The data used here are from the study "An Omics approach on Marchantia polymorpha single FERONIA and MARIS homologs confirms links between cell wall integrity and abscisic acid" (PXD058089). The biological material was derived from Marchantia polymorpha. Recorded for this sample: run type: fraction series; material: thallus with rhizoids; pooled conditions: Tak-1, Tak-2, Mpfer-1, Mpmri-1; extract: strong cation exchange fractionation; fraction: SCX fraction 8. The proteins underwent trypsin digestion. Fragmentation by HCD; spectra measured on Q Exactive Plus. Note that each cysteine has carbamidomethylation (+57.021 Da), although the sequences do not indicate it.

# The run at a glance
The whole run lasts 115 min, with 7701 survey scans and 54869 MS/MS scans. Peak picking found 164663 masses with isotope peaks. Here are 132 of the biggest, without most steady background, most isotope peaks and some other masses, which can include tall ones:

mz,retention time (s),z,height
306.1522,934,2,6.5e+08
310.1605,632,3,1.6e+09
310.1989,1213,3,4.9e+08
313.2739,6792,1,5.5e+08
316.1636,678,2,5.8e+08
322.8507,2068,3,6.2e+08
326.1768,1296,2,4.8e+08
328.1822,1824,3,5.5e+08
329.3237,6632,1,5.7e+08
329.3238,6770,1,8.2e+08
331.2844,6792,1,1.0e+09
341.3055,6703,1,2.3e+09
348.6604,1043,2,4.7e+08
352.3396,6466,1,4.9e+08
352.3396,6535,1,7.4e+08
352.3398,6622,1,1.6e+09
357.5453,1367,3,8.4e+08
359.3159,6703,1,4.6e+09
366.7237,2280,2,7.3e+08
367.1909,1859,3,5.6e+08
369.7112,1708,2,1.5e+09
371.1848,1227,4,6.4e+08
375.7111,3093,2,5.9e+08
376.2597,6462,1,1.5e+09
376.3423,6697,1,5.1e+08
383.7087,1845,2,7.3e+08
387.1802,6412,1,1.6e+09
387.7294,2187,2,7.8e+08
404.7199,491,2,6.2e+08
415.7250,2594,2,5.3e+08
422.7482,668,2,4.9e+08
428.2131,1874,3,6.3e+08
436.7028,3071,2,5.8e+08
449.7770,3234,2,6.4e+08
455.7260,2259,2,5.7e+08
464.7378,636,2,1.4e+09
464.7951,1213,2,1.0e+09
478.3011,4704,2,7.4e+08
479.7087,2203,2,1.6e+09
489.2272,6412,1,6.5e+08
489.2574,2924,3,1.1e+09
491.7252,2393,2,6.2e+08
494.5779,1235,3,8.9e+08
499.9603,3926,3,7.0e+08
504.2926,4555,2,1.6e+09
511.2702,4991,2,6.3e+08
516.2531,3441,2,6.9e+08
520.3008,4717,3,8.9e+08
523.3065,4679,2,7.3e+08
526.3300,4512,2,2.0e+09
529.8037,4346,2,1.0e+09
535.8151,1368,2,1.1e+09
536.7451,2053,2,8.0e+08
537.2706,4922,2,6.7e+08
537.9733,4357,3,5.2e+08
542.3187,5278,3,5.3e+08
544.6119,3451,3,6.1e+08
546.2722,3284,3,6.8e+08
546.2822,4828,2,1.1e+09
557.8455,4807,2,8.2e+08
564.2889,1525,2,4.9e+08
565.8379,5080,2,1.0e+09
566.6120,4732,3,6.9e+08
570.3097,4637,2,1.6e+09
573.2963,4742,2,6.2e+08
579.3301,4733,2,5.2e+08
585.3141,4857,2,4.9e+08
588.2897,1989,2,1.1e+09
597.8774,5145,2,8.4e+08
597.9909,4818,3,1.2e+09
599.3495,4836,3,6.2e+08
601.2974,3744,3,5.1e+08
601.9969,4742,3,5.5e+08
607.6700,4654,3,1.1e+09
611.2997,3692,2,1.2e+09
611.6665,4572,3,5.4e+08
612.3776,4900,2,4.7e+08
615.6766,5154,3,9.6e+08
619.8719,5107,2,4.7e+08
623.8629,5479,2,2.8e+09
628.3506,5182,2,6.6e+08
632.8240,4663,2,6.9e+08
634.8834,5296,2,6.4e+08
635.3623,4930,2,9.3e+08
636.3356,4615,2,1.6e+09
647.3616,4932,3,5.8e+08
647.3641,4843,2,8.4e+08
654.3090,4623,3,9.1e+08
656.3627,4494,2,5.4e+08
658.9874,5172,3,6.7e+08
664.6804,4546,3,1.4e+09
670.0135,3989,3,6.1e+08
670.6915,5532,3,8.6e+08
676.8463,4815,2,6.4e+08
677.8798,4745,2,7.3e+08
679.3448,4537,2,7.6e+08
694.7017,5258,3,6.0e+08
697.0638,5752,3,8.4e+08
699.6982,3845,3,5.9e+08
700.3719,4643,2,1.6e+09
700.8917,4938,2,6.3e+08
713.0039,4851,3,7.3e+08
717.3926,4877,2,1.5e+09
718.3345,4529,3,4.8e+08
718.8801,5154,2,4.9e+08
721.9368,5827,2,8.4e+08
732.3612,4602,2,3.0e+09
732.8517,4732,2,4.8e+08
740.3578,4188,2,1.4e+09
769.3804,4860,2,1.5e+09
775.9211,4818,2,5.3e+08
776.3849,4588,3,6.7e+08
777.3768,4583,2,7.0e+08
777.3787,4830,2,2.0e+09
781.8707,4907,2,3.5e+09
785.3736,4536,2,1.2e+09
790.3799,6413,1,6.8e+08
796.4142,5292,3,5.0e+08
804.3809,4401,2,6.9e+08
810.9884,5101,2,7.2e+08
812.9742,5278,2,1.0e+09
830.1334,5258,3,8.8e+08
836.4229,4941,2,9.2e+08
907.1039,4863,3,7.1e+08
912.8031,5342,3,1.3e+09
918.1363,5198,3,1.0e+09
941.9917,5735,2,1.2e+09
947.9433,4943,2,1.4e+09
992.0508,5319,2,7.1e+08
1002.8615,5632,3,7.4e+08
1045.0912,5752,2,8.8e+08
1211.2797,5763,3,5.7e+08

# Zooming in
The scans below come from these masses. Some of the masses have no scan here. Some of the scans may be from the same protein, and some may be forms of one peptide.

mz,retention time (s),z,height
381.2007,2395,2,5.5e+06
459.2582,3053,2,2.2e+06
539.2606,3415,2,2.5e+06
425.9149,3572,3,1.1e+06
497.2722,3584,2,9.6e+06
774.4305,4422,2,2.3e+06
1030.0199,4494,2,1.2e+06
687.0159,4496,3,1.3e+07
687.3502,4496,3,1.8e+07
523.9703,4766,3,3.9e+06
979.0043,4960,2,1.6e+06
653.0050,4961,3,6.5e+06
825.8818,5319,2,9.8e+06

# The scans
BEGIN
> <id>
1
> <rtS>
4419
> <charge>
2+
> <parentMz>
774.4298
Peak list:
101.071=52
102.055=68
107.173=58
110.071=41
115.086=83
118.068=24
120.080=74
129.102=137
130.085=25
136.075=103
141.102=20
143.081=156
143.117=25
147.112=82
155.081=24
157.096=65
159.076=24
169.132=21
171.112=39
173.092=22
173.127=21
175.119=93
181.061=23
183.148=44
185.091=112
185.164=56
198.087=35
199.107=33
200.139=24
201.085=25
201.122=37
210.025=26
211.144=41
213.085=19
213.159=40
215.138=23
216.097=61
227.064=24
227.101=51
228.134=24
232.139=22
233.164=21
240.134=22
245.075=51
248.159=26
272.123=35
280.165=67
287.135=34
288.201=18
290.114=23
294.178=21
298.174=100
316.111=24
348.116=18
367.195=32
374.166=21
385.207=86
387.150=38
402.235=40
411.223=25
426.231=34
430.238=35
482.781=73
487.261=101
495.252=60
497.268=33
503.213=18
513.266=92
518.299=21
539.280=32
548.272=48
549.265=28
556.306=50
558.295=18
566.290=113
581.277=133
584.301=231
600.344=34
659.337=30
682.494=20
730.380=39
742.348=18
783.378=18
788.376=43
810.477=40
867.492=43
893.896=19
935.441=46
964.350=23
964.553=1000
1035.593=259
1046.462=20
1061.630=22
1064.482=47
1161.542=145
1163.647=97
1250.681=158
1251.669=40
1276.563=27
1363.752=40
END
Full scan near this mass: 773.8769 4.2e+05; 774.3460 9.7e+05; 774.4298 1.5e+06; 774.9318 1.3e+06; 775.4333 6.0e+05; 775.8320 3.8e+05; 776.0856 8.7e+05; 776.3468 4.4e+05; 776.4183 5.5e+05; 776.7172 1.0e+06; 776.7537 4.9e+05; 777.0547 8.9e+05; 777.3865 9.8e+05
Peptide: SPLSQAPGPLLGPTGR
Est. probability: 99%
From: Large ribosomal subunit protein uL22c (AXG93_3253s1230, A0A176WPM8)
Marked peaks: 101.07 = imm Q; 143.12 = int. LG-CO; 155.08 = int. PG; 157.10 = a2; 159.08 = int. TG; 171.11 = int. LG; 173.13 = int. LS-CO; 175.12 = y1; 183.15 = int. PL-CO; 185.09 = b2; 198.09 = int. SQ-H2O; 199.11 = int. PT; 201.12 = int. LS; 211.14 = int. PL; 216.10 = int. SQ; 232.14 = y2; 280.17 = b3-H2O; 287.14 = int. SQA; 298.17 = b3; 367.20 = b4-H2O; 385.21 = b4; 426.23 = int. PLSQ; 430.24 = y4; 482.78 = y10++; 487.26 = y5; 495.25 = b5-H2O; 497.27 = int. PLSQA; 513.27 = b5; 518.30 = y11++; 556.31 = a6; 566.29 = b6-H2O; 584.30 = b6; 600.34 = y6; 810.48 = y8; 867.49 = y9; 964.55 = y10; 1035.59 = y11; 1163.65 = y12; 1250.68 = y13; 1363.75 = y14

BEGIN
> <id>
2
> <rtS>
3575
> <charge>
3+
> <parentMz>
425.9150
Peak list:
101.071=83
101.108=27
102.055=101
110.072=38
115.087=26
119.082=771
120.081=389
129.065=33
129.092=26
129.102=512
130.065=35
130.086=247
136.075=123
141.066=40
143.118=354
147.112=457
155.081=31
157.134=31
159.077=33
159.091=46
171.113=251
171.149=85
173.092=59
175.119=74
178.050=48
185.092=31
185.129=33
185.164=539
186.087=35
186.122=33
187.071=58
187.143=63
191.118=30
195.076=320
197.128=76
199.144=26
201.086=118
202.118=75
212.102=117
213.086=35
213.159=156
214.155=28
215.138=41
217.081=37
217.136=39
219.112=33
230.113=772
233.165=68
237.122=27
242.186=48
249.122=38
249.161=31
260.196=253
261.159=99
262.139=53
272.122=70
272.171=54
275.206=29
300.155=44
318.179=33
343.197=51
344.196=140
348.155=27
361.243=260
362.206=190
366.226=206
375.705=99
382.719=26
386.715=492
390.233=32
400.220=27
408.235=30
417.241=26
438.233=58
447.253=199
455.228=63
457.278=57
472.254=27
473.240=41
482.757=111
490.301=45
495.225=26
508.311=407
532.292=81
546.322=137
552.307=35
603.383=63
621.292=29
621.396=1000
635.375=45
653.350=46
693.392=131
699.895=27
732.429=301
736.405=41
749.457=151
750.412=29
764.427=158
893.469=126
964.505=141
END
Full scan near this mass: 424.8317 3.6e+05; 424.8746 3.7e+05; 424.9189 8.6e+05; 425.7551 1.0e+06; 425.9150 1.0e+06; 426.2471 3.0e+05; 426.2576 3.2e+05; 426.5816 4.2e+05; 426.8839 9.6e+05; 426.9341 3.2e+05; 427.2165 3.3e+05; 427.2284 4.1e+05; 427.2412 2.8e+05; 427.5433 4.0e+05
Peptide: LVVAEAFVGKDK
Est. probability: 99%
From: Large ribosomal subunit protein uL22c (AXG93_3253s1230, A0A176WPM8)
Marked peaks: 101.11 = imm K; 102.06 = imm E; 120.08 = imm F; 129.10 = y1-H2O; 130.09 = y1-NH3; 147.11 = y1; 185.16 = a2; 213.16 = b2; 262.14 = y2; 272.12 = int. AEA; 300.16 = int. VAE; 318.18 = int. AFV; 348.16 = int. EAF; 382.72 = y7++; 390.23 = y3; 400.22 = int. VGKD; 438.23 = y8-H2O++; 447.25 = y4; 482.76 = y9++; 532.29 = y10++; 546.32 = y5; 693.39 = y6; 764.43 = y7; 893.47 = y8; 964.51 = y9
Probably co-isolated: TQIFTLK (2+), giving 230.11 = b2; 260.20 = y2; 343.20 = b3; 361.24 = y3; 508.31 = y4; 621.40 = y5; 749.46 = y6

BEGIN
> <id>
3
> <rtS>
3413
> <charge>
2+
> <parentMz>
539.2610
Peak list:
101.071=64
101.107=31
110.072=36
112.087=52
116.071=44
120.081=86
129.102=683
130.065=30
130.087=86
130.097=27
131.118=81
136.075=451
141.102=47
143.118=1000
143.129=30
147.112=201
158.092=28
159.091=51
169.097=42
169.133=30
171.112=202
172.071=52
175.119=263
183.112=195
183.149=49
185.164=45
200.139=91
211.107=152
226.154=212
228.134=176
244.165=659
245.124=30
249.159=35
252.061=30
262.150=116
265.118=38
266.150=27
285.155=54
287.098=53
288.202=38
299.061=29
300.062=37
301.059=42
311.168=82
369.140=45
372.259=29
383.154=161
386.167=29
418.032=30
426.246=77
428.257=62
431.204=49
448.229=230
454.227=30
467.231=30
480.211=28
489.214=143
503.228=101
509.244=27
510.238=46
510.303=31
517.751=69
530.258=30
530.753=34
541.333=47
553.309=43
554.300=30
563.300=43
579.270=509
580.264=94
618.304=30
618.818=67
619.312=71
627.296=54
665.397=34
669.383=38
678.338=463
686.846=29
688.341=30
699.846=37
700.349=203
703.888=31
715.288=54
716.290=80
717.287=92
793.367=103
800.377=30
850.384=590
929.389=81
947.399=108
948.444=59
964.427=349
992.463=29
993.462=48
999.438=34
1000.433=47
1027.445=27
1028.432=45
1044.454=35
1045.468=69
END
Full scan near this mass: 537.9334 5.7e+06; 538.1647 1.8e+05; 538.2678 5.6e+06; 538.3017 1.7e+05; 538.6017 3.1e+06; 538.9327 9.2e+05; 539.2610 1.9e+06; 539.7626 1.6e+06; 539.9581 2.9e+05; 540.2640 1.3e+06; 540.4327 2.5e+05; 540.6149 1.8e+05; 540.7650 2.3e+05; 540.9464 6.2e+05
Peptide: LNGDVMWSR
Est. probability: 99%
From: RRM domain-containing protein (AXG93_2016s1180, A0A176VWD4)
Marked peaks: 112.09 = imm R-NH3; 158.09 = y1-NH3; 159.09 = imm W; 175.12 = y1; 200.14 = a2; 211.11 = b2-NH3; 228.13 = b2; 245.12 = y2-NH3; 262.15 = y2; 285.16 = b3; 287.10 = int. NGD; 383.15 = b4-NH3; 386.17 = int. NGDV; 431.20 = y3-NH3; 448.23 = y3; 530.26 = p-H2O++; 579.27 = y4; 678.34 = y5; 793.37 = y6; 850.38 = y7; 947.40 = y8-NH3; 964.43 = y8

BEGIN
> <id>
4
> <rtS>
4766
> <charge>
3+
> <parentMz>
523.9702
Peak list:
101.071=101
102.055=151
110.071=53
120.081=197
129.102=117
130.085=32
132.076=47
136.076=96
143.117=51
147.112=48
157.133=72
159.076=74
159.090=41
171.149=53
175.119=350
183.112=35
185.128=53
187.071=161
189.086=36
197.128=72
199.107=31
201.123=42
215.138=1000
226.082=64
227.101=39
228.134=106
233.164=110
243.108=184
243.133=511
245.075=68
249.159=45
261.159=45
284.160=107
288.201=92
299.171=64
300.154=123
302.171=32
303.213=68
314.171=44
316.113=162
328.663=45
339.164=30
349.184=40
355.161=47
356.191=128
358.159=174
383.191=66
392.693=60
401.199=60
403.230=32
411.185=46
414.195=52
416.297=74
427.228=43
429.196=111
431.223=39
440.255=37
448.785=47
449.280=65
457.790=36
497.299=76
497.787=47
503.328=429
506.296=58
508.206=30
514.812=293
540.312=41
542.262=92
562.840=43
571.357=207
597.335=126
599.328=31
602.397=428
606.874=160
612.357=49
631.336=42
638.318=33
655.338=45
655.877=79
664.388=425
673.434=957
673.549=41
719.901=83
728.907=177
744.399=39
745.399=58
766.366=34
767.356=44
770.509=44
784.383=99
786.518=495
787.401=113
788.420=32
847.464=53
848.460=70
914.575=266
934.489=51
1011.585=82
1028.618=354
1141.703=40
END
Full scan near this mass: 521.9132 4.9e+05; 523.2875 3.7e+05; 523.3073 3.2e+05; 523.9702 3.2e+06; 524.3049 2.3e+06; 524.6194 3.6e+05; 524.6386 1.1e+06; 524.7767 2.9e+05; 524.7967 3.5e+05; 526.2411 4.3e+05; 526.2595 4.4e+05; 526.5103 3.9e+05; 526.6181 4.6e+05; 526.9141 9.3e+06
Peptide: LEDALNQLAVSLKR
Est. probability: 99%
From: Large ribosomal subunit protein uL22c (AXG93_3253s1230, A0A176WPM8)
Marked peaks: 101.07 = imm Q; 102.06 = imm E; 157.13 = int. AL-CO; 159.08 = int. DA-CO; 175.12 = y1; 183.11 = int. SL-H2O; 185.13 = int. AL; 187.07 = int. DA; 201.12 = int. SL; 215.14 = a2; 228.13 = int. LN; 243.11 = int. NQ; 243.13 = b2; 245.08 = int. ED; 299.17 = int. ALN; 300.15 = int. DAL; 303.21 = y2; 316.11 = int. EDA; 356.19 = int. LNQ; 358.16 = b3; 401.20 = a4; 411.19 = b4-H2O; 414.20 = int. DALN; 416.30 = y3; 427.23 = int. ALNQ; 429.20 = b4; 448.79 = y8-H2O++; 449.28 = y8-NH3++; 457.79 = y8++; 503.33 = y4; 506.30 = y9-NH3++; 514.81 = y9++; 562.84 = y10-NH3++; 571.36 = y10++; 602.40 = y5; 606.87 = y11++; 638.32 = b6-H2O; 655.88 = y12-NH3++; 664.39 = y12++; 673.43 = y6; 719.90 = y13-H2O++; 728.91 = y13++; 766.37 = b7-H2O; 767.36 = b7-NH3; 784.38 = b7; 786.52 = y7; 914.58 = y8; 1011.59 = y9-NH3; 1028.62 = y9; 1141.70 = y10

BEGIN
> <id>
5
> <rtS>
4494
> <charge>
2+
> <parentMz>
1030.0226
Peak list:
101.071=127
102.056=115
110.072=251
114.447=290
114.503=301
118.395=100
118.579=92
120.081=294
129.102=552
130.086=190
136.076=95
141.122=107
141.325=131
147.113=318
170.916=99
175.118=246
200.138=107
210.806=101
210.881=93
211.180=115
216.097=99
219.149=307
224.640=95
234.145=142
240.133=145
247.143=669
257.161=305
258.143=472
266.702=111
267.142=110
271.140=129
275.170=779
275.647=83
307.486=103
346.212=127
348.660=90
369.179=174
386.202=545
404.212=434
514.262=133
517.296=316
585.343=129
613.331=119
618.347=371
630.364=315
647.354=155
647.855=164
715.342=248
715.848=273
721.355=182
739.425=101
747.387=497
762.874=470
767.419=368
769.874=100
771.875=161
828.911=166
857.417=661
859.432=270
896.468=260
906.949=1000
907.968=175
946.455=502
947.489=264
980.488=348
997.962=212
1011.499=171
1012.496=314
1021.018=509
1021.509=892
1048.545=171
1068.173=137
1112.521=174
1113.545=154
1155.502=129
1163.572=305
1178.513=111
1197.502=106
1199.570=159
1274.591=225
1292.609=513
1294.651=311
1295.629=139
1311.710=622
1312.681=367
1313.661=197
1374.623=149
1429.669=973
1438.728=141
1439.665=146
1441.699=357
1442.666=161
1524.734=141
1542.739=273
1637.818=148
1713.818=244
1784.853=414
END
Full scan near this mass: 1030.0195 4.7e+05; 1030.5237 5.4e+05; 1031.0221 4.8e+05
Peptide: VFVGNLHEDTSIETLEQK
Est. probability: 99%
From: RRM domain-containing protein (AXG93_2016s1180, A0A176VWD4)
Marked peaks: 101.07 = imm Q; 102.06 = imm E; 110.07 = imm H; 120.08 = imm F; 129.10 = y1-H2O; 130.09 = y1-NH3; 147.11 = y1; 219.15 = a2; 247.14 = b2; 257.16 = y2-H2O; 258.14 = y2-NH3; 271.14 = int. VGN; 275.17 = y2; 346.21 = b3; 386.20 = y3-H2O; 404.21 = y3; 517.30 = y4; 613.33 = b6-NH3; 618.35 = y5; 630.36 = b6; 715.34 = y12++; 715.85 = y12++ isotope; 721.36 = b13++; 739.43 = a7; 747.39 = y6; 762.87 = b14-H2O++; 767.42 = b7; 771.88 = b14++; 828.91 = y14++; 857.42 = y15++; 896.47 = b8; 906.95 = y16++; 947.49 = y8; 980.49 = y17++; 1011.50 = b9; 1021.02 = p-H2O++; 1021.51 = p-NH3++; 1048.55 = y9; 1112.52 = b10; 1163.57 = y10; 1199.57 = b11; 1274.59 = y11-H2O; 1292.61 = y11; 1294.65 = b12-H2O; 1295.63 = b12-NH3; 1429.67 = y12; 1441.70 = b13; 1524.73 = b14-H2O; 1542.74 = b14; 1637.82 = b15-H2O; 1713.82 = y15; 1784.85 = b16

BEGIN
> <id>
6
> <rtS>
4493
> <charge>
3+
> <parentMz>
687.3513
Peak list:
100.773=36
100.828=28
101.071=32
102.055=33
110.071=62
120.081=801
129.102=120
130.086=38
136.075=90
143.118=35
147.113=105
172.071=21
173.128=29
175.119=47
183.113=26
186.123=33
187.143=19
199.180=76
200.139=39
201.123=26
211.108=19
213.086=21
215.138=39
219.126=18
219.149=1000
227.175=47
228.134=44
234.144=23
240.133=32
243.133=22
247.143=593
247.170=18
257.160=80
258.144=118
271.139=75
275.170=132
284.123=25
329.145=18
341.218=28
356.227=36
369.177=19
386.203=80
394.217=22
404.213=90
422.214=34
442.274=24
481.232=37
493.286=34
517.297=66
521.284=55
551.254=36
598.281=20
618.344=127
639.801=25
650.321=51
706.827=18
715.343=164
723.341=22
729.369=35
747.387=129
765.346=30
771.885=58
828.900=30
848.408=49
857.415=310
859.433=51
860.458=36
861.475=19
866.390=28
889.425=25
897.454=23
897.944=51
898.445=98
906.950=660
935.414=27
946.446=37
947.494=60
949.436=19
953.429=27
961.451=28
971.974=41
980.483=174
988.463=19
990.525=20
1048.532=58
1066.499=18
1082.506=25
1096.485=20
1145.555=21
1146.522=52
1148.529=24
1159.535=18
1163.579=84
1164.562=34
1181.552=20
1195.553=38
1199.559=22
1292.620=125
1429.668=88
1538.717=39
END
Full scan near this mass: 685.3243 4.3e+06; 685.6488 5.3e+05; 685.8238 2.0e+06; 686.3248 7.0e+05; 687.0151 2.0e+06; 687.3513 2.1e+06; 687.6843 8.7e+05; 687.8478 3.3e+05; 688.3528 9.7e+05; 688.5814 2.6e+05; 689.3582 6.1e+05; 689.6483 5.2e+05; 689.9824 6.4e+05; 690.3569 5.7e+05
Peptide: VFVGNLHEDTSIETLEQK with an M+1 precursor
Est. probability: 99%
From: RRM domain-containing protein (AXG93_2016s1180, A0A176VWD4)
Marked peaks: 101.07 = imm Q; 102.06 = imm E; 110.07 = imm H; 120.08 = imm F; 129.10 = y1-H2O; 130.09 = y1-NH3; 147.11 = y1; 172.07 = int. GN; 173.13 = int. SI-CO; 183.11 = int. SI-H2O; 187.14 = int. TL-CO; 200.14 = int. NL-CO; 201.12 = int. SI; 215.14 = int. TL; 219.15 = a2; 228.13 = int. NL; 243.13 = int. IE; 247.14 = b2; 257.16 = y2-H2O; 258.14 = y2-NH3; 271.14 = int. VGN; 275.17 = y2; 386.20 = y3-H2O; 404.21 = y3; 422.21 = int. GNLH; 517.30 = y4; 618.34 = y5; 706.83 = y12-NH3++; 715.34 = y12++; 729.37 = y6-H2O; 747.39 = y6; 828.90 = y14++; 848.41 = y15-H2O++; 857.42 = y15++; 897.94 = y16-H2O++; 898.45 = y16-NH3++; 906.95 = y16++; 947.49 = y8; 971.97 = y17-NH3++; 980.48 = y17++; 1145.56 = y10-H2O; 1163.58 = y10; 1181.55 = b11-H2O; 1199.56 = b11; 1292.62 = y11; 1429.67 = y12

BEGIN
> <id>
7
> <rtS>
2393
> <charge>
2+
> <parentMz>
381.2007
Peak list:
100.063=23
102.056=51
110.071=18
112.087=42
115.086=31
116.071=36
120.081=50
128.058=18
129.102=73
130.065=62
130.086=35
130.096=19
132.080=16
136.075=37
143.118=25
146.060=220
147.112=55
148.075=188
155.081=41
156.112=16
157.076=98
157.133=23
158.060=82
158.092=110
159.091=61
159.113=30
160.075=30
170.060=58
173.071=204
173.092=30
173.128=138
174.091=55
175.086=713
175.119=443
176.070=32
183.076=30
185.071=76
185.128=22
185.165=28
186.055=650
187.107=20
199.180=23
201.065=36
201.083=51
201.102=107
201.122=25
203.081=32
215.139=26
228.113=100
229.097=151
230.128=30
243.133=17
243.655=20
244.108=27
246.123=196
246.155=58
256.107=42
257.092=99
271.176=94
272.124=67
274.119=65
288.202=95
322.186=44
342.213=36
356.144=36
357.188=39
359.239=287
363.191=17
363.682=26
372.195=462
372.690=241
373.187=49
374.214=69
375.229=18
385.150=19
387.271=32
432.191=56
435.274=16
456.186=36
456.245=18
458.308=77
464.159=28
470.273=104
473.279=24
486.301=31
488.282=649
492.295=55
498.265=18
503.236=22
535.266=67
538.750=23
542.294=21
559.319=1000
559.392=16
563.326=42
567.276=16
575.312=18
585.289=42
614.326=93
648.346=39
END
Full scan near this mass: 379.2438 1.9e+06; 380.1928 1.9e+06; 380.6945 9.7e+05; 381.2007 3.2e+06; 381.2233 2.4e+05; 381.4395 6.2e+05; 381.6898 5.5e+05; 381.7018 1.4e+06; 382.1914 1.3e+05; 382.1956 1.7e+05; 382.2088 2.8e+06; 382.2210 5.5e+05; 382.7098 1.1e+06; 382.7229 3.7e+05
Peptide: MAAEAIR
Est. probability: 95%
From: SET domain-containing protein (AXG93_1467s1290, A0A176WK46)
Marked peaks: 102.06 = imm E; 112.09 = imm R-NH3; 157.13 = int. AI-CO; 158.09 = y1-NH3; 175.12 = y1; 185.07 = b2-H2O; 185.13 = int. AI; 203.08 = b2; 246.12 = a3; 256.11 = b3-H2O; 271.18 = y2-NH3; 272.12 = int. AAE; 274.12 = b3; 288.20 = y2; 342.21 = y3-NH3; 359.24 = y3; 372.20 = p-H2O++; 372.69 = p-NH3++; 385.15 = b4-H2O; 456.19 = b5-H2O; 470.27 = y4-H2O; 488.28 = y4; 542.29 = y5-NH3; 559.32 = y5

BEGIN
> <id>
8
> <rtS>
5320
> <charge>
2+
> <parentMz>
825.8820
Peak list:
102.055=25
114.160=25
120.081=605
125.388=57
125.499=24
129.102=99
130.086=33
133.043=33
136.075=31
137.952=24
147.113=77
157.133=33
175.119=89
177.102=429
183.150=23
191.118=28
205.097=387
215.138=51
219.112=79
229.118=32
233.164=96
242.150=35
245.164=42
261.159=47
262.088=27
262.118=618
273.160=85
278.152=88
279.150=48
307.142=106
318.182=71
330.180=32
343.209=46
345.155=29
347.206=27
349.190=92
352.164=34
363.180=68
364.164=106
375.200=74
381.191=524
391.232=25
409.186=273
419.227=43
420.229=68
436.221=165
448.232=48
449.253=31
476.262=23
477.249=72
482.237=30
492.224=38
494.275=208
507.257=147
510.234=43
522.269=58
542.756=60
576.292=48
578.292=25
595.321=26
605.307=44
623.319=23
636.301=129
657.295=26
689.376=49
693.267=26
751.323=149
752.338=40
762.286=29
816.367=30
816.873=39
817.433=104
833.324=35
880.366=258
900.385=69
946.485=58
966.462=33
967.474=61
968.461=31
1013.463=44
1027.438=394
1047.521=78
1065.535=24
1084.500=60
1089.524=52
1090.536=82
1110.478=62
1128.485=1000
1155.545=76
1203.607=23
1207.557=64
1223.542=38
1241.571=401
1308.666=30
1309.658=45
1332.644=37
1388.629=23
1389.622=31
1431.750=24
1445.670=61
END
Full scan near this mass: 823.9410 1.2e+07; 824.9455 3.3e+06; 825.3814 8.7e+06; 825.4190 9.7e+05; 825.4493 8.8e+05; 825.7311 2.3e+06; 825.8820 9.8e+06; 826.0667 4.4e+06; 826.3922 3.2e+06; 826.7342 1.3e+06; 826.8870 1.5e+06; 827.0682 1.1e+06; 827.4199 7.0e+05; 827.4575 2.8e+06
Peptide: GFGFITFEDEASAMK with an M+1 precursor
Est. probability: 99%
From: RRM domain-containing protein (AXG93_2016s1180, A0A176VWD4)
Marked peaks: 102.06 = imm E; 120.08 = imm F; 129.10 = y1-H2O; 130.09 = y1-NH3; 147.11 = y1; 177.10 = a2; 205.10 = b2; 215.14 = int. IT; 233.16 = int. FI-CO; 261.16 = int. FI; 262.12 = b3; 278.15 = y2; 318.18 = int. GFI; 349.19 = y3; 352.16 = int. FGF; 381.19 = a4; 409.19 = b4; 419.23 = int. GFIT; 436.22 = y4; 494.28 = a5; 507.26 = y5; 522.27 = b5; 595.32 = a6; 605.31 = b6-H2O; 623.32 = b6; 636.30 = y6; 751.32 = y7; 816.37 = p-H2O++; 816.87 = p-H2O++ isotope; 880.37 = y8; 1027.44 = y9; 1110.48 = y10-H2O; 1128.49 = y10; 1241.57 = y11; 1388.63 = y12; 1389.62 = y12 isotope; 1445.67 = y13

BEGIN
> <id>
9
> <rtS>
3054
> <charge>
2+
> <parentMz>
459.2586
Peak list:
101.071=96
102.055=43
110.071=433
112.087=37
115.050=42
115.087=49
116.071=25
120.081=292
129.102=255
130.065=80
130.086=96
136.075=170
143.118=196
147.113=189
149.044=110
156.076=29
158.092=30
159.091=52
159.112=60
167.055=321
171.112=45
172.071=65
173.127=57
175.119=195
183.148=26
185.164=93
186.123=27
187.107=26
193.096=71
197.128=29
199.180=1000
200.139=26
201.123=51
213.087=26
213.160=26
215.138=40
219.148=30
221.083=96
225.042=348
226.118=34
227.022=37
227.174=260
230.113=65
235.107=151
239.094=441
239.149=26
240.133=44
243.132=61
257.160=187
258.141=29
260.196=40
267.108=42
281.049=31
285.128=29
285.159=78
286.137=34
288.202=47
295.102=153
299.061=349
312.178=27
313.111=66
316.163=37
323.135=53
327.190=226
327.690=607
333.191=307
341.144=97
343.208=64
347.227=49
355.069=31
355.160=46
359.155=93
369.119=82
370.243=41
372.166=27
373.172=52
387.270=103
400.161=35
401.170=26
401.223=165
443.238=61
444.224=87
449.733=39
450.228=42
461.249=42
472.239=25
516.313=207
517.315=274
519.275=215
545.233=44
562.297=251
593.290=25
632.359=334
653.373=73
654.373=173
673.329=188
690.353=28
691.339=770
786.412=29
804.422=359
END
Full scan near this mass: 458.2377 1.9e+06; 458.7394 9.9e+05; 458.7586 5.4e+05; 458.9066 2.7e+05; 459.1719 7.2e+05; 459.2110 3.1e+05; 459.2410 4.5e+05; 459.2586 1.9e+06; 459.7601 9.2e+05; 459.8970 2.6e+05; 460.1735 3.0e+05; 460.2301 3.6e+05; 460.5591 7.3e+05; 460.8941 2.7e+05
Peptide: LLETQWK
Est. probability: 98%
From: Large ribosomal subunit protein uL22c (AXG93_3253s1230, A0A176WPM8)
Marked peaks: 101.07 = imm Q; 102.06 = imm E; 129.10 = y1-H2O; 130.09 = y1-NH3; 147.11 = y1; 159.09 = imm W; 199.18 = a2; 227.17 = b2; 316.16 = y2-NH3; 333.19 = y2; 341.14 = int. ETQ-H2O; 359.16 = int. ETQ; 443.24 = y3-H2O; 444.22 = y3-NH3; 461.25 = y3; 472.24 = int. LETQ; 545.23 = int. ETQW; 562.30 = y4; 673.33 = y5-H2O; 691.34 = y5; 786.41 = y6-H2O; 804.42 = y6

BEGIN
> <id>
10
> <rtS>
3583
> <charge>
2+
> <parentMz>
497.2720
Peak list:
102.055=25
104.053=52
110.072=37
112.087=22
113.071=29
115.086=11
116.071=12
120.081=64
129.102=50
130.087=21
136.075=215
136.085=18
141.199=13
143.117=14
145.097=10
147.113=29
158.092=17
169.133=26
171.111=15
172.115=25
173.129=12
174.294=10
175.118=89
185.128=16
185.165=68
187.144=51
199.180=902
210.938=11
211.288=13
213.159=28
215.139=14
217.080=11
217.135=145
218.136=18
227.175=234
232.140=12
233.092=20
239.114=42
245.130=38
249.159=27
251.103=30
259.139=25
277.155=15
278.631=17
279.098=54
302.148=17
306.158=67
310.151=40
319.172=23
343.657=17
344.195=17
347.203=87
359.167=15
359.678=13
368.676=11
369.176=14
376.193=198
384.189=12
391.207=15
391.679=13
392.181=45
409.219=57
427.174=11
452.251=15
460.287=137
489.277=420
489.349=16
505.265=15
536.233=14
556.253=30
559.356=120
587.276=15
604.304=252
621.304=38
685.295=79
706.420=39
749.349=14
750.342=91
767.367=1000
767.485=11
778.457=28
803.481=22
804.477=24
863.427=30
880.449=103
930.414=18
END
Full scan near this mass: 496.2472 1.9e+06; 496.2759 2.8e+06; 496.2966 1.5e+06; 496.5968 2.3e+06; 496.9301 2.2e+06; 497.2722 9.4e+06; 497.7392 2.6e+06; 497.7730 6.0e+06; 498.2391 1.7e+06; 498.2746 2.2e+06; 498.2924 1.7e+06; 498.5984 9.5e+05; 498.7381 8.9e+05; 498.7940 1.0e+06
Peptide: LIYDLGSGR
Est. probability: 99%
From: RRM domain-containing protein (AXG93_2016s1180, A0A176VWD4)
Marked peaks: 112.09 = imm R-NH3; 136.08 = imm Y; 143.12 = int. LG-CO; 158.09 = y1-NH3; 171.11 = int. LG; 175.12 = y1; 199.18 = a2; 227.18 = b2; 232.14 = y2; 249.16 = int. IY-CO; 251.10 = int. YD-CO; 277.16 = int. IY; 279.10 = int. YD; 302.15 = y3-NH3; 319.17 = y3; 359.17 = y4-NH3; 376.19 = y4; 384.19 = y7++; 392.18 = int. IYD; 489.28 = y5; 505.27 = b4; 587.28 = y6-NH3; 604.30 = y6; 749.35 = y7-H2O; 750.34 = y7-NH3; 767.37 = y7; 863.43 = y8-NH3; 880.45 = y8

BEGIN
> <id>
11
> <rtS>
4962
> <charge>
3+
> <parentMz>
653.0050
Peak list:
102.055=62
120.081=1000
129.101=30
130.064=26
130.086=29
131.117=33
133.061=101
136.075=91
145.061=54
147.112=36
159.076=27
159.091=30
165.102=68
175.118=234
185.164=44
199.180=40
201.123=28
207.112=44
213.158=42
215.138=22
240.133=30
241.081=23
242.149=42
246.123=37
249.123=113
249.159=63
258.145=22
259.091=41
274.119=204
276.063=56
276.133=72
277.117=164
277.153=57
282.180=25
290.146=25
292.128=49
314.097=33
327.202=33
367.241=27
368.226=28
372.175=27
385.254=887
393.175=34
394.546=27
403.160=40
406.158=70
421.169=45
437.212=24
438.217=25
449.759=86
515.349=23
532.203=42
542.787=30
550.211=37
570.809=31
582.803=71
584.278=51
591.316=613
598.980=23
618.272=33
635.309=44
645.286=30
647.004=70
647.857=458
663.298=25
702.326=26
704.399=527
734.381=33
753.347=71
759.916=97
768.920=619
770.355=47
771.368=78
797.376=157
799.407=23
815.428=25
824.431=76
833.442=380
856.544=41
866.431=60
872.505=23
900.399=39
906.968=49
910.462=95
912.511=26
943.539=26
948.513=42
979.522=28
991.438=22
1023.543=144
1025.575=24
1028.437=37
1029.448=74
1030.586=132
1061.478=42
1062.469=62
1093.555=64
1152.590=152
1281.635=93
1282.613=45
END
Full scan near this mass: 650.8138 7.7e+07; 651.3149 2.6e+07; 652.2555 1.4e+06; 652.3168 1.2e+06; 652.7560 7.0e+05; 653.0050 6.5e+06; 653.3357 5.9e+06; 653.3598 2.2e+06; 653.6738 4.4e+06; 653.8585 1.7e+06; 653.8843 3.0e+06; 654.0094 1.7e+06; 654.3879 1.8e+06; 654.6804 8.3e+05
Peptide: GSFEEILPADREIDPLR
Est. probability: 99%
From: RRM domain-containing protein (AXG93_2016s1180, A0A176VWD4)
Marked peaks: 102.06 = imm E; 120.08 = imm F; 145.06 = b2; 175.12 = y1; 241.08 = int. EE-H2O; 249.12 = int. FE-CO; 259.09 = int. EE; 274.12 = b3-H2O; 277.12 = int. FE; 282.18 = int. LPA; 292.13 = b3; 367.24 = y3-H2O; 368.23 = y3-NH3; 372.18 = int. EEI; 385.25 = y3; 393.18 = a4; 403.16 = b4-H2O; 406.16 = int. FEE; 421.17 = b4; 449.76 = y7++; 532.20 = b5-H2O; 542.79 = y9++; 550.21 = b5; 582.80 = y10-NH3++; 591.32 = y10++; 645.29 = b6-H2O; 647.00 = p-H2O+++; 647.86 = y11++; 663.30 = b6; 704.40 = y12++; 759.92 = y13-H2O++; 768.92 = y13++; 824.43 = y14-H2O++; 833.44 = y14++; 906.97 = y15++

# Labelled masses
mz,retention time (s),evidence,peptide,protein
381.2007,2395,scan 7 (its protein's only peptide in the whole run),MAAEAIR,SET domain-containing protein (A0A176WK46) (rests on one peptide)
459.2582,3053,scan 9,LLETQWK,Large ribosomal subunit protein uL22c (A0A176WPM8)
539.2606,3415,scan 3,LNGDVMWSR,RRM domain-containing protein (A0A176VWD4)
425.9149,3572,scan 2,LVVAEAFVGKDK,Large ribosomal subunit protein uL22c (A0A176WPM8)
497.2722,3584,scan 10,LIYDLGSGR,RRM domain-containing protein (A0A176VWD4)
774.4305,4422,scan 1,SPLSQAPGPLLGPTGR,Large ribosomal subunit protein uL22c (A0A176WPM8)
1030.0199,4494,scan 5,VFVGNLHEDTSIETLEQK,RRM domain-containing protein (A0A176VWD4)
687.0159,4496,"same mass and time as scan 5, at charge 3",VFVGNLHEDTSIETLEQK,RRM domain-containing protein (A0A176VWD4)
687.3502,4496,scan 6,VFVGNLHEDTSIETLEQK with an M+1 precursor,RRM domain-containing protein (A0A176VWD4)
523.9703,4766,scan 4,LEDALNQLAVSLKR,Large ribosomal subunit protein uL22c (A0A176WPM8)
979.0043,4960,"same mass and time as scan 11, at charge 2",GSFEEILPADREIDPLR,RRM domain-containing protein (A0A176VWD4)
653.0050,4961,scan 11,GSFEEILPADREIDPLR,RRM domain-containing protein (A0A176VWD4)
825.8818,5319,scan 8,GFGFITFEDEASAMK with an M+1 precursor,RRM domain-containing protein (A0A176VWD4)

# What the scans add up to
- Scans 1, 2, 4 and 9: 4 peptides of Large ribosomal subunit protein uL22c (AXG93_3253s1230, A0A176WPM8). These scans cover residues 87-102, 138-151, 178-189 and 252-258 of its 276 residues.
- Scans 3, 5, 6, 8, 10 and 11: 5 peptides of RRM domain-containing protein (AXG93_2016s1180, A0A176VWD4). These scans cover residues 170-186, 278-286, 319-336, 348-356 and 359-373 of its 399 residues.